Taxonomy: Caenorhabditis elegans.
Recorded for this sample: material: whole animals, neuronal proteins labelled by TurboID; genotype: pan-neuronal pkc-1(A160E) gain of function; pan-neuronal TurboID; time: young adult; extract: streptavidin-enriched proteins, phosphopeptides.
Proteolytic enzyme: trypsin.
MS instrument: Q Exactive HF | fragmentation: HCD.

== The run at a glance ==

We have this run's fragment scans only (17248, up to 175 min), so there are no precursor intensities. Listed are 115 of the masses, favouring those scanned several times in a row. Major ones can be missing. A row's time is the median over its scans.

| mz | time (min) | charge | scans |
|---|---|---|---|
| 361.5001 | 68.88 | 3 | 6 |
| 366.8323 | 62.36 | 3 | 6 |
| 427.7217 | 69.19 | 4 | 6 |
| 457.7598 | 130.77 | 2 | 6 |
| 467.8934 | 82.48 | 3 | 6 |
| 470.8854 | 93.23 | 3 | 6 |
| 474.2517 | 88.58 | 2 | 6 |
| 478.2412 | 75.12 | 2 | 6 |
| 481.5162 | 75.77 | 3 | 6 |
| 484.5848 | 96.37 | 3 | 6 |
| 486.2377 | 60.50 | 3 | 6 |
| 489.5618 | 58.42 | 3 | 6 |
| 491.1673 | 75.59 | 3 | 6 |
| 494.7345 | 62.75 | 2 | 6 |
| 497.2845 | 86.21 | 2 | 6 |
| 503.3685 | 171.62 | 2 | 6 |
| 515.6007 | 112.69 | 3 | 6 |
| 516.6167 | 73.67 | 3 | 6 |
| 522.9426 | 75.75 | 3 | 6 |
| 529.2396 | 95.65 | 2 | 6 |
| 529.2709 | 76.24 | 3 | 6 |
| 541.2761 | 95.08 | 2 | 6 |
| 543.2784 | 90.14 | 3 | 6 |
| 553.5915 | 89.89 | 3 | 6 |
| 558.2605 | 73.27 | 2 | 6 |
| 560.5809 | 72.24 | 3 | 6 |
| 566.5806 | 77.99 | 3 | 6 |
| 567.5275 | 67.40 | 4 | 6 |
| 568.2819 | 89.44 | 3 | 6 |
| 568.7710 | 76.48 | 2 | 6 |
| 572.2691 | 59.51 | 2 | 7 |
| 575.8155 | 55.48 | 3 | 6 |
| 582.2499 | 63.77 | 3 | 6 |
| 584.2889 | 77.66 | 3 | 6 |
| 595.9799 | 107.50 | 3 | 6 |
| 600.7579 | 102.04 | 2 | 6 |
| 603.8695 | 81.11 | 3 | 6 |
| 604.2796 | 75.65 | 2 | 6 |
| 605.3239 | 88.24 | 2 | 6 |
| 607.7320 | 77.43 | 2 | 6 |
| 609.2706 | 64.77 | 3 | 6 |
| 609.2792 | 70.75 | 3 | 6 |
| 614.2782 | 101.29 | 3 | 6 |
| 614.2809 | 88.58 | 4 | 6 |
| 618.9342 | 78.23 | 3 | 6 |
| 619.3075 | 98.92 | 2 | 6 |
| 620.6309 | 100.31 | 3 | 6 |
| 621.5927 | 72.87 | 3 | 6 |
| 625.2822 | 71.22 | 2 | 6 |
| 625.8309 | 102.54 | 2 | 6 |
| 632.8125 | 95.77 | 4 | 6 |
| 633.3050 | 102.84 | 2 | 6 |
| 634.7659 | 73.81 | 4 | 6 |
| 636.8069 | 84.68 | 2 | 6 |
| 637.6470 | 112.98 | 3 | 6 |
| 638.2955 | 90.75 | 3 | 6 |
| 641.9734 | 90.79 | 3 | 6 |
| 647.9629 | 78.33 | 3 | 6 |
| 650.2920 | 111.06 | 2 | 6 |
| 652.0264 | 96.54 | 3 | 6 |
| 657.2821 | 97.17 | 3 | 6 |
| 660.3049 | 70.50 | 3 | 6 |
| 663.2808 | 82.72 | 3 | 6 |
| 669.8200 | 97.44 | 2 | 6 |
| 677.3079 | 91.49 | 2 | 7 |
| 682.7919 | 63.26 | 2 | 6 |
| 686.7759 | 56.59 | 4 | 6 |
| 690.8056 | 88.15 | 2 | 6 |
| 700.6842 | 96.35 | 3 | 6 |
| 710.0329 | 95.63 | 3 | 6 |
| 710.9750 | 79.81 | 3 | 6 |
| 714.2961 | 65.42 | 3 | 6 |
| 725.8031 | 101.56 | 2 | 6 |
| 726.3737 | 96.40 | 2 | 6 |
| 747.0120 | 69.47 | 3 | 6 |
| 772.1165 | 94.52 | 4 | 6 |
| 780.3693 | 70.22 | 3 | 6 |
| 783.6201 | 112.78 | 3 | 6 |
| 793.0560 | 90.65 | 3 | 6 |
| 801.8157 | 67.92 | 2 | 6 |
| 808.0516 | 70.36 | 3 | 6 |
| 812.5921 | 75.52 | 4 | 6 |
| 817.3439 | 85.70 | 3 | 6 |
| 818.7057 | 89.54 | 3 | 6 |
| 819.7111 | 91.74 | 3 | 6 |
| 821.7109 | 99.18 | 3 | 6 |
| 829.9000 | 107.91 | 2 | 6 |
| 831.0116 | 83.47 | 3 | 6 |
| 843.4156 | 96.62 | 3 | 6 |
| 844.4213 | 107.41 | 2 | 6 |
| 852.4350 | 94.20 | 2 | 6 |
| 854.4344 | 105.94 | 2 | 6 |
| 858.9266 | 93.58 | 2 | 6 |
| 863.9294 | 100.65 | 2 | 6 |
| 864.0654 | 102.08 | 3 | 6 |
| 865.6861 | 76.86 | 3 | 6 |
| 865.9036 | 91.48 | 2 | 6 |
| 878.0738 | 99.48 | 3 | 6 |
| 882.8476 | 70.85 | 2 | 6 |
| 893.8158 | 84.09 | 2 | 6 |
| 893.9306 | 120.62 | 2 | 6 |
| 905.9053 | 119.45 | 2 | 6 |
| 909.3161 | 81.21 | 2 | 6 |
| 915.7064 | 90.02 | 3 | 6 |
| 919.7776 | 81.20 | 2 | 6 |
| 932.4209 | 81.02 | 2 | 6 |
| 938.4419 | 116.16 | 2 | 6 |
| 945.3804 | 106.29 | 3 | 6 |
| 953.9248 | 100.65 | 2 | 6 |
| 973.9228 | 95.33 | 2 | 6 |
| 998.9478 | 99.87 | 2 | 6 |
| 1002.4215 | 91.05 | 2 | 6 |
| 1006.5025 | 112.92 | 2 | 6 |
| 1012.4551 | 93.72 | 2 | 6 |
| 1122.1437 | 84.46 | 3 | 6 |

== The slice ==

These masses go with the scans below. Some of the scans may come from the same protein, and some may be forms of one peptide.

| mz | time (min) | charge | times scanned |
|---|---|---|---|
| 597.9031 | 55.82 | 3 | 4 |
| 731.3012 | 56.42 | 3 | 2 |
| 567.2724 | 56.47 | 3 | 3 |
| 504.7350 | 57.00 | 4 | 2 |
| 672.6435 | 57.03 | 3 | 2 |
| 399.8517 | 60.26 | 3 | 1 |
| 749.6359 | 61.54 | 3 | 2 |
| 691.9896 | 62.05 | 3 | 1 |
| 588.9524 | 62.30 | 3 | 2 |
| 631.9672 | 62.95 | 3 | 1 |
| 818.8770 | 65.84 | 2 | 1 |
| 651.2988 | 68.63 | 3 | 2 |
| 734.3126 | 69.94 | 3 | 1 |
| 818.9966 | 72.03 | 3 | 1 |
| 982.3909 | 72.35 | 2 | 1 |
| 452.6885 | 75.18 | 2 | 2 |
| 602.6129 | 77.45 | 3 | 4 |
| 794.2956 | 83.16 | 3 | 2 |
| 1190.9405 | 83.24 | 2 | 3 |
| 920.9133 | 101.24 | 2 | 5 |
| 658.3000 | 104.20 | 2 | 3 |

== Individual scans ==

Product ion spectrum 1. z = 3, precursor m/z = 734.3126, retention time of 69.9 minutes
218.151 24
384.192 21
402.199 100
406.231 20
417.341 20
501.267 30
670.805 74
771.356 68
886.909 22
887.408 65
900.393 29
Plausible peptides: {"SDKAVFDGADS[+79.9663]KEYSDSTAK": "90%"}
Annotation:
218.151,y2
384.192,b4-H2O
402.199,b4
406.231,y4
501.267,b5
670.805,y13-H3PO4++
771.356,y7
886.909,y17-H3PO4++
900.393,y8

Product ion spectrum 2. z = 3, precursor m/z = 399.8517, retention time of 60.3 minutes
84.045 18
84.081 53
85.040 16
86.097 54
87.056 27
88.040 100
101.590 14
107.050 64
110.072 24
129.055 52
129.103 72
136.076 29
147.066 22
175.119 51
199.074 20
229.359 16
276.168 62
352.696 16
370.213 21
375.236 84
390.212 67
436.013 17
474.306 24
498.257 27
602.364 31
Plausible peptides: {"NYT[+79.9663]HQVVTR": "55%", "NY[+79.9663]THQVVTR": "45%"}
Annotation (top candidate):
84.045,imm Q-NH3
87.056,a1
110.072,imm H
136.076,imm Y
175.119,y1
276.168,y2
370.213,y6++
375.236,y3
474.306,y4
602.364,y5

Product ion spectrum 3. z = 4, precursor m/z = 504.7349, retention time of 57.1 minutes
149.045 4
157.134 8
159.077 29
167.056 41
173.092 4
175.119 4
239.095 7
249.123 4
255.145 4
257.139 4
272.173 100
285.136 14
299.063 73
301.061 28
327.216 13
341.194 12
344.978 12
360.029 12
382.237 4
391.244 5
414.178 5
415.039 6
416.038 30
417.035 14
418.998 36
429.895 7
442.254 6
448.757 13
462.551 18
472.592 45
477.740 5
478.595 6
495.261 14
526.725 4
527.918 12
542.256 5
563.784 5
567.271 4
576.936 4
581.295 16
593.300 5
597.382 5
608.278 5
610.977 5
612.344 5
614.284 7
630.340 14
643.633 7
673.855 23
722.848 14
Plausible peptides: {"SAEFHSSSNSSSLKKS[+79.9663]PR": "98%"}
Annotation:
159.077,b2
175.119,y1
255.145,y2-NH3
272.173,y2
341.194,y3-H3PO4
414.178,int(EFH)
527.918,y14+++
567.271,y4
576.936,y15+++
597.382,y5-H3PO4
630.340,y12-H3PO4++
643.633,y17+++
673.855,y13-H3PO4++
722.848,y13++

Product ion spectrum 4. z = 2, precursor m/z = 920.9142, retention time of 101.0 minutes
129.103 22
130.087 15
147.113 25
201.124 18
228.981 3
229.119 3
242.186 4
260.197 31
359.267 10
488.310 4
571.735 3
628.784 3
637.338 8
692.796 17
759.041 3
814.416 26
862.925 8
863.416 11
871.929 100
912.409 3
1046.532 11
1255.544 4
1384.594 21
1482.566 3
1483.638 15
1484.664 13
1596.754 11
Plausible peptides: {"DIGS[+79.9663]DEEREEIEVLK": "99%"}
Annotation:
129.103,y1-H2O
130.087,y1-NH3
147.113,y1
201.124,a2
229.119,b2
242.186,y2-H2O
260.197,y2
359.267,y3
488.310,y4
571.735,b10-H3PO4++
637.338,y10++
692.796,b12-H3PO4++
814.416,y14-H3PO4++
871.929,prec-H3PO4++
912.409,prec-NH3++
1255.544,b11-H3PO4
1384.594,b12-H3PO4
1482.566,b12
1596.754,b14-H3PO4

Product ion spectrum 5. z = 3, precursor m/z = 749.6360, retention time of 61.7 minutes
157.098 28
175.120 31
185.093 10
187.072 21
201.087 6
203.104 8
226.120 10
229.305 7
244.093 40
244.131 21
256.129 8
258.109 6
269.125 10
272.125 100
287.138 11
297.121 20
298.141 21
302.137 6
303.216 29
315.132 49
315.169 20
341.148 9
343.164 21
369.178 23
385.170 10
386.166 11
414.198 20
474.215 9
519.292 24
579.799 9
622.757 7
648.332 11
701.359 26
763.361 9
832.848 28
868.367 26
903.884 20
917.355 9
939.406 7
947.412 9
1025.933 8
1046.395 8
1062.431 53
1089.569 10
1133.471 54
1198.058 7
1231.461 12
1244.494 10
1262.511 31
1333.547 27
Plausible peptides: {"VGDAAATTEAEADS[+79.9663]DDESEKR": "99%"}
Annotation:
157.098,b2
175.120,y1
185.093,int(TT-H2O)
187.072,int(DA)
201.087,int(EA)
203.104,int(TT)
244.093,int(GDA)
244.131,a3
258.109,int(DAA)
272.125,b3
302.137,int(TEA)
303.216,y2
315.132,int(GDAA)
315.169,a4
343.164,b4
414.198,b5
474.215,y8-H3PO4++
519.292,y4
648.332,y5
763.361,y6
832.848,y15-H3PO4++
868.367,y16-H3PO4++
903.884,y17-H3PO4++
917.355,y16++
939.406,y18-H3PO4++
947.412,y8-H3PO4
1062.431,y9-H3PO4
1133.471,y10-H3PO4
1231.461,y10
1262.511,y11-H3PO4
1333.547,y12-H3PO4

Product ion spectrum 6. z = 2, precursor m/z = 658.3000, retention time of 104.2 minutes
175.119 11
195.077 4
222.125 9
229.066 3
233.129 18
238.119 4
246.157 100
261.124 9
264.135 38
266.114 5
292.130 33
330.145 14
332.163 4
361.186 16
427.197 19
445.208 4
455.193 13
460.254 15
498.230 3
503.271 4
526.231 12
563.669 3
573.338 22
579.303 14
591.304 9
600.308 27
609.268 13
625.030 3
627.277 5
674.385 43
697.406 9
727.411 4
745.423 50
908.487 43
Plausible peptides: {"[+42.0106]-TS[+79.9663]PYATIVDAR": "90%", "[+42.0106]-T[+79.9663]SPYATIVDAR": "10%"}
Annotation (top candidate):
175.119,y1
233.129,int(PY-CO)
246.157,y2
261.124,int(PY)
332.163,int(PYA)
361.186,y3
460.254,y4
503.271,y9++
573.338,y5
674.385,y6
727.411,y7-H2O
745.423,y7
908.487,y8

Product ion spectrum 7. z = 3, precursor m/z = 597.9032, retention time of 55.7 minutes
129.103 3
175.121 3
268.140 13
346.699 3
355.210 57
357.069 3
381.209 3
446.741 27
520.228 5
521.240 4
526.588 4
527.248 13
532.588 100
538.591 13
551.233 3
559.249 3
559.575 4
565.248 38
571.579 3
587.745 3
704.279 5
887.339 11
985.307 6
Plausible peptides: {"[-17.0265]-QRHDS[+79.9663]DNS[+79.9663]PPRPSR": "90%"}
Annotation:
175.121,y1
268.140,b2
346.699,y6-NH3++
355.210,y6++
446.741,y8-H3PO4++
520.228,b4
565.248,prec-H3PO4+++
587.745,y10-H3PO4++
704.279,b6-H3PO4
985.307,b8-H3PO4

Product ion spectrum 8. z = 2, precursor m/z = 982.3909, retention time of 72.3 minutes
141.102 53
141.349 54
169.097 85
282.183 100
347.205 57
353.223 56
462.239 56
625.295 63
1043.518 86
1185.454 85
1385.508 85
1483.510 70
Plausible peptides: {"APIAQAEC[+57.0215]S[+79.9663]DTDYDTAR": "80%", "APIAQAEC[+57.0215]SDT[+79.9663]DYDTAR": "20%"}
Annotation (top candidate):
141.102,a2
169.097,b2
282.183,b3
347.205,y3
353.223,b4
462.239,y4
625.295,y5
1185.454,y10-H3PO4
1483.510,y12

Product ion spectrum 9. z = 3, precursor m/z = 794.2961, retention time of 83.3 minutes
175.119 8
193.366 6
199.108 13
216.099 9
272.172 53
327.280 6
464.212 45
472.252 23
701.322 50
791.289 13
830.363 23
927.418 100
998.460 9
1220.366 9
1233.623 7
Plausible peptides: {"SQFS[+79.9663]DDETDDYAPEGGDAEPR": "70%", "S[+79.9663]QFSDDETDDYAPEGGDAEPR": "15%", "SQFSDDET[+79.9663]DDYAPEGGDAEPR": "10%"}
Annotation (top candidate):
175.119,y1
216.099,b2
272.172,y2
464.212,y9++
472.252,y4
701.322,y7
791.289,b7-H3PO4
830.363,y8
927.418,y9
998.460,y10
1220.366,b10

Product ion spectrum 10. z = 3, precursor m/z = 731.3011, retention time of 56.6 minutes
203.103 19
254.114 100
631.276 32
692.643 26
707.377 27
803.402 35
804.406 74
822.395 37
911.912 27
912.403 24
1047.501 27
Plausible peptides: {"TTS[+79.9663]MDKNNSSSHDSSSGTLR": "30%", "TTSMDKNNSS[+79.9663]SHDSSSGTLR": "10%", "TTSMDKNNS[+79.9663]SSHDSSSGTLR": "10%", "TTSMDKNNSSS[+79.9663]HDSSSGTLR": "10%", "another sequence or form": "40%"}
Annotation (top candidate):
203.103,b2
707.377,y7
822.395,y8
911.912,y17++

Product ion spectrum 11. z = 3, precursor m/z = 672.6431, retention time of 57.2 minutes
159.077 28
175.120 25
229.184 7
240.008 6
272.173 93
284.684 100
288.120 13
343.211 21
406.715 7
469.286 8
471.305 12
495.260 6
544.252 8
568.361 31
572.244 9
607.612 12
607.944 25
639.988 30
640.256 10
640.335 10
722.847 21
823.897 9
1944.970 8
Same neutral mass as scan 3, at another charge and at about the same time. Recurring here: that scan's b2, y1, y2 and y13++.
Plausible peptides: {"SAEFHSSSNSSSLKKS[+79.9663]PR": "85%", "another sequence or form": "15%"}
Annotation:
159.077,b2
175.120,y1
272.173,y2
288.120,b3
469.286,y4-H3PO4
544.252,a5
572.244,b5
639.988,prec-H3PO4+++
722.847,y13++
823.897,b16-H3PO4++

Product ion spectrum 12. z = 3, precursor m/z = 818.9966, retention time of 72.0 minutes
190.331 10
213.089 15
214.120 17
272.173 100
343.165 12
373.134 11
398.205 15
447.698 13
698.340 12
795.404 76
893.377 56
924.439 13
Plausible peptides: {"VNEESTDASENQEEPDELS[+79.9663]PR": "90%"}
Annotation:
213.089,int(PD)
214.120,b2
272.173,y2
343.165,b3
373.134,int(NEE)
398.205,y7-H3PO4++
698.340,y6-H3PO4
795.404,y7-H3PO4
893.377,y7
924.439,y8-H3PO4

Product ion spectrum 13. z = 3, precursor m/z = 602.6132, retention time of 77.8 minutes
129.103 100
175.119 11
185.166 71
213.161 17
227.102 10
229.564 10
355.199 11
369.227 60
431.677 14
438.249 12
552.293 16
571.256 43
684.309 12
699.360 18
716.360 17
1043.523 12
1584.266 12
Plausible peptides: {"VIKPEPLS[+79.9663]PDNS[+79.9663]PPR": "99%"}
Annotation:
175.119,y1
185.166,a2
213.161,b2
227.102,int(PE)
355.199,int(KPE)
369.227,y3
431.677,y7++
438.249,y4-H3PO4
552.293,y5-H3PO4
571.256,y10-H3PO4++
684.309,y12-H3PO4++

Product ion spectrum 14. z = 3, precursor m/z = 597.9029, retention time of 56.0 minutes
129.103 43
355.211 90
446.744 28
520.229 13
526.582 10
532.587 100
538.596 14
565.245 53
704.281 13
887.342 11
Plausible peptides: {"[-17.0265]-QRHDS[+79.9663]DNS[+79.9663]PPRPSR": "60%", "another sequence or form": "40%"}
Annotation:
355.211,y6++
446.744,y8-H3PO4++
520.229,b4
565.245,prec-H3PO4+++
704.281,b6-H3PO4

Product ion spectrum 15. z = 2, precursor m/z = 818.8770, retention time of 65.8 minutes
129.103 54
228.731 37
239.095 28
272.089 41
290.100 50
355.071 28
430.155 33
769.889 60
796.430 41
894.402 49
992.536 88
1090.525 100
Plausible peptides: {"SSDVSAPVPS[+79.9663]PEKEK": "60%", "another sequence or form": "40%"}
Annotation:
129.103,y1-H2O
272.089,b3-H2O
290.100,b3
769.889,prec-H3PO4++
796.430,y7-H3PO4
894.402,y7
992.536,y9-H3PO4
1090.525,y9

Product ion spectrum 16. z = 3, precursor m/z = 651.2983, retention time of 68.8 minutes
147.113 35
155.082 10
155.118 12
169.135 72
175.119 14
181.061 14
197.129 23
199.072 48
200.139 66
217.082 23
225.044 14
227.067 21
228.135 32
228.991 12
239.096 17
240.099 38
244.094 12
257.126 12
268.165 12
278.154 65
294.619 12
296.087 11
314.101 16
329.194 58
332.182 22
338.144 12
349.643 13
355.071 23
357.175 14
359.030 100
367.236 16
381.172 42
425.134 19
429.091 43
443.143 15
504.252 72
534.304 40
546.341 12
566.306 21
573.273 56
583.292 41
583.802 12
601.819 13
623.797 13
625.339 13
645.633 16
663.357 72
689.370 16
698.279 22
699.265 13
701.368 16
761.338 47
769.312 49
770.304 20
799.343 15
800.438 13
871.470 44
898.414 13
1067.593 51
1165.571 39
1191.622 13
Plausible peptides: {"QDSEQQAPVAVKS[+79.9663]PEMK": "99%"}
Annotation:
147.113,y1
227.067,b2-NH3
244.094,b2
268.165,int(APV)
278.154,y2
314.101,b3-NH3
367.236,int(PVAV)
443.143,b4-NH3
504.252,y4
534.304,y10-H3PO4++
573.273,y5-H3PO4
583.292,y10++
645.633,prec-NH3+++
698.279,b6-H2O
699.265,b6-NH3
701.368,y6-H3PO4
769.312,b7-H2O
770.304,b7-NH3
799.343,y6
800.438,y7-H3PO4
871.470,y8-H3PO4
898.414,y7
1067.593,y10-H3PO4
1165.571,y10

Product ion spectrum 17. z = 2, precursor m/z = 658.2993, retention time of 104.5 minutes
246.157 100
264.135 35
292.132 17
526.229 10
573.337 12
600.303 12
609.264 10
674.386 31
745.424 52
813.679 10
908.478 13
The same precursor as scan 6 and at about the same time. Shared peaks include scan 6's y2, y5, y6, y7 and y8.
Plausible peptides: {"[+42.0106]-TS[+79.9663]PYATIVDAR": "85%", "[+42.0106]-T[+79.9663]SPYATIVDAR": "10%"}
Annotation (top candidate):
246.157,y2
573.337,y5
674.386,y6
745.424,y7
908.478,y8

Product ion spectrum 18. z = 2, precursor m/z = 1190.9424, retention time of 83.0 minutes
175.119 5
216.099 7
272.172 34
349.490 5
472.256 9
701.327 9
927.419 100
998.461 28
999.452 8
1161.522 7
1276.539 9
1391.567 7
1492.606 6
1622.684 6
Plausible peptides: {"SQFS[+79.9663]DDETDDYAPEGGDAEPR": "80%", "SQFSDDET[+79.9663]DDYAPEGGDAEPR": "10%", "S[+79.9663]QFSDDETDDYAPEGGDAEPR": "10%"}
Annotation (top candidate):
175.119,y1
216.099,b2
272.172,y2
472.256,y4
701.327,y7
927.419,y9
998.461,y10
1161.522,y11
1276.539,y12
1391.567,y13
1492.606,y14

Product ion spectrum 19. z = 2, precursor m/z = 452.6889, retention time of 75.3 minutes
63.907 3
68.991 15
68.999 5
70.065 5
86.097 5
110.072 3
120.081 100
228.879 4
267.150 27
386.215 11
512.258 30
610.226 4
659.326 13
Plausible peptides: {"FFGS[+79.9663]PNR": "99%"}
Annotation:
70.065,imm P
120.081,imm F
267.150,a2
386.215,y3
512.258,y5-H3PO4
610.226,y5
659.326,y6-H3PO4

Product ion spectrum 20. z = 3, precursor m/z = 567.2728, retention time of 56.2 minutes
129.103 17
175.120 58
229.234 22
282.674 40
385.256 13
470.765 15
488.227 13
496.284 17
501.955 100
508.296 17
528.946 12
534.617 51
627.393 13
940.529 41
Plausible peptides: {"LRS[+79.9663]RS[+79.9663]PTDNKPIR": "90%"}
Annotation:
175.120,y1
385.256,y3
470.765,y8++
488.227,b8-H3PO4++
534.617,prec-H3PO4+++
627.393,y5
940.529,y8

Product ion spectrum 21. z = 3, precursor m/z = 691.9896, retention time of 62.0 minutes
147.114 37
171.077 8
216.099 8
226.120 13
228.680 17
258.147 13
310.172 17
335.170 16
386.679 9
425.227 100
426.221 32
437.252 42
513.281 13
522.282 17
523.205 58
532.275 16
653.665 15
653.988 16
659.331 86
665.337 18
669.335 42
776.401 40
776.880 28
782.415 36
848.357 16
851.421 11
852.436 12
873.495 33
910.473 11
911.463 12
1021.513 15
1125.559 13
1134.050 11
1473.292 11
Plausible peptides: {"ANRT[+79.9663]PPMTSQQLHEQQK": "99%"}
Annotation:
147.114,y1
216.099,int(SQ)
258.147,y2-NH3
310.172,b6-H3PO4++
335.170,y5++
425.227,b4-H3PO4
426.221,b8-H3PO4++
522.282,b5-H3PO4
523.205,b4
532.275,y4
659.331,prec-H3PO4+++
669.335,y5
782.415,y6
848.357,b7
851.421,b8-H3PO4
910.473,y7
1021.513,y8-NH3
1125.559,y9

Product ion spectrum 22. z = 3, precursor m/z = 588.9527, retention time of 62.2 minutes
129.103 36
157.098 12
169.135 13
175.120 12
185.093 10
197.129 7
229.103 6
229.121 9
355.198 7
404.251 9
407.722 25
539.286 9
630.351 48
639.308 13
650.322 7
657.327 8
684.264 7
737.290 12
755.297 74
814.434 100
Plausible peptides: {"KS[+79.9663]SDVSAPVPSPEKEK": "40%", "KSS[+79.9663]DVSAPVPSPEKEK": "40%", "KSSDVS[+79.9663]APVPSPEKEK": "10%"}
Annotation (top candidate):
129.103,y1-H2O
157.098,int(PS-CO)
169.135,int(PV-CO)
185.093,int(PS)
197.129,int(PV)
355.198,int(PEK)
404.251,y3
407.722,y7++
539.286,int(PSPEK)
630.351,y5
657.327,b7-H3PO4
684.264,b6
737.290,b7-H2O
755.297,b7
814.434,y7

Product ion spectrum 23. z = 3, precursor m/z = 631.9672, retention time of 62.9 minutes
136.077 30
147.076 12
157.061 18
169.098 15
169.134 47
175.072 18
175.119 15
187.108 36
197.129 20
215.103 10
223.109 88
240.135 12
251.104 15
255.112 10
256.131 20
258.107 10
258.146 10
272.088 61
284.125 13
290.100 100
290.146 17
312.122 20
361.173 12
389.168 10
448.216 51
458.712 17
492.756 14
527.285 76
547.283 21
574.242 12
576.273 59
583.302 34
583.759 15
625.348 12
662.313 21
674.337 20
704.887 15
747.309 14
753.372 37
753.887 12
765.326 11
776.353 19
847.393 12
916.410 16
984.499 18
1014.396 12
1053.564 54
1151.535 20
Plausible peptides: {"SSDVSAPVPS[+79.9663]PEKEKEK": "90%"}
Annotation:
147.076,a2
157.061,b2-H2O
169.098,int(AP)
169.134,int(PV-CO)
175.072,b2
187.108,int(VS)
197.129,int(PV)
215.103,int(DV)
256.131,int(SAP)
258.146,y2-H2O
272.088,b3-H2O
290.100,b3
361.173,a4
389.168,b4
527.285,y9-H3PO4++
576.273,y9++
625.348,y11-H3PO4++
674.337,y11++
753.372,y13++
1053.564,y9-H3PO4
1151.535,y9

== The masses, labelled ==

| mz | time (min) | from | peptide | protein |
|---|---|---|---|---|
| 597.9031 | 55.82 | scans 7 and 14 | [-17.0265]-QRHDS[+79.9663]DNS[+79.9663]PPRPSR | bud-13 |
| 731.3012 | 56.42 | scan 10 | TTS[+79.9663]MDKNNSSSHDSSSGTLR (only a guess) | mapk-15, if the peptide is right |
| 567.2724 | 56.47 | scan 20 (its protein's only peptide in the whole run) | LRS[+79.9663]RS[+79.9663]PTDNKPIR | Zinc finger, CCHC-type (G1K0V4) (rests on one peptide) |
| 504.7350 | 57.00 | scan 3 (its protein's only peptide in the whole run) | SAEFHSSSNSSSLKKS[+79.9663]PR | pad-1 (rests on one peptide) |
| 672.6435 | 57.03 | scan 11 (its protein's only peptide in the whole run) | SAEFHSSSNSSSLKKS[+79.9663]PR | pad-1 (rests on one peptide) |
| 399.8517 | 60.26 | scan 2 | NYT[+79.9663]HQVVTR (site uncertain) | cdk-7 |
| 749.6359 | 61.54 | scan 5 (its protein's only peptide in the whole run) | VGDAAATTEAEADS[+79.9663]DDESEKR | pssy-1 (rests on one peptide) |
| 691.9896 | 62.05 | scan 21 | ANRT[+79.9663]PPMTSQQLHEQQK | sumv-1 |
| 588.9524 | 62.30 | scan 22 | KS[+79.9663]SDVSAPVPSPEKEK (site uncertain) | sumv-1 |
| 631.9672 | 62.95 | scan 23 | SSDVSAPVPS[+79.9663]PEKEKEK | sumv-1 |
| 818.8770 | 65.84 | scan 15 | SSDVSAPVPS[+79.9663]PEKEK (uncertain) | sumv-1, if the peptide is right |
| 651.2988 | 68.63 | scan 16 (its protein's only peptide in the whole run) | QDSEQQAPVAVKS[+79.9663]PEMK | rsr-1 (rests on one peptide) |
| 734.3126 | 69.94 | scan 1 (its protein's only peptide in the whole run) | SDKAVFDGADS[+79.9663]KEYSDSTAK | Protein kinase domain-containing protein (Q19858) (rests on one peptide) |
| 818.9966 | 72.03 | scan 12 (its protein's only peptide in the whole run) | VNEESTDASENQEEPDELS[+79.9663]PR | Protein kinase domain-containing protein (O62424) (rests on one peptide) |
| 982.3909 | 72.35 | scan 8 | APIAQAEC[+57.0215]S[+79.9663]DTDYDTAR (site uncertain) | mapk-15 |
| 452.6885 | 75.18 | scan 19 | FFGS[+79.9663]PNR | cdk-7 |
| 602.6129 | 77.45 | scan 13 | VIKPEPLS[+79.9663]PDNS[+79.9663]PPR | bud-13 |
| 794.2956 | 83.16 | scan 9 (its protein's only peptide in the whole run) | SQFS[+79.9663]DDETDDYAPEGGDAEPR (site uncertain) | F33H2.3 (rests on one peptide) |
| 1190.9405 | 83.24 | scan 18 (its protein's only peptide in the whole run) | SQFS[+79.9663]DDETDDYAPEGGDAEPR (site uncertain) | F33H2.3 (rests on one peptide) |
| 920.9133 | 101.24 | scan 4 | DIGS[+79.9663]DEEREEIEVLK | bud-13 |
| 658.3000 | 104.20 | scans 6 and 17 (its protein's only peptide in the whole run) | [+42.0106]-TS[+79.9663]PYATIVDAR (site uncertain) | nex-1 (rests on one peptide) |

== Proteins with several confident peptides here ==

- Scans 2 and 19: 2 peptides of Cyclin-dependent kinase 7 (cdk-7, G5EFV5). These scans cover residues 154-169 of its 330 residues.
- Scans 4, 7 and 13: 3 peptides of BUD13 homolog (bud-13, P30640). These scans cover residues 54-68, 92-106 and 110-123 of its 458 residues. Scan 14 may belong here too.
- Scans 21, 22 and 23: 3 peptides of Protein sumv-1 (sumv-1, P46582). These scans cover residues 408-424 and 892-909 of its 1024 residues. Scan 15 may belong here too.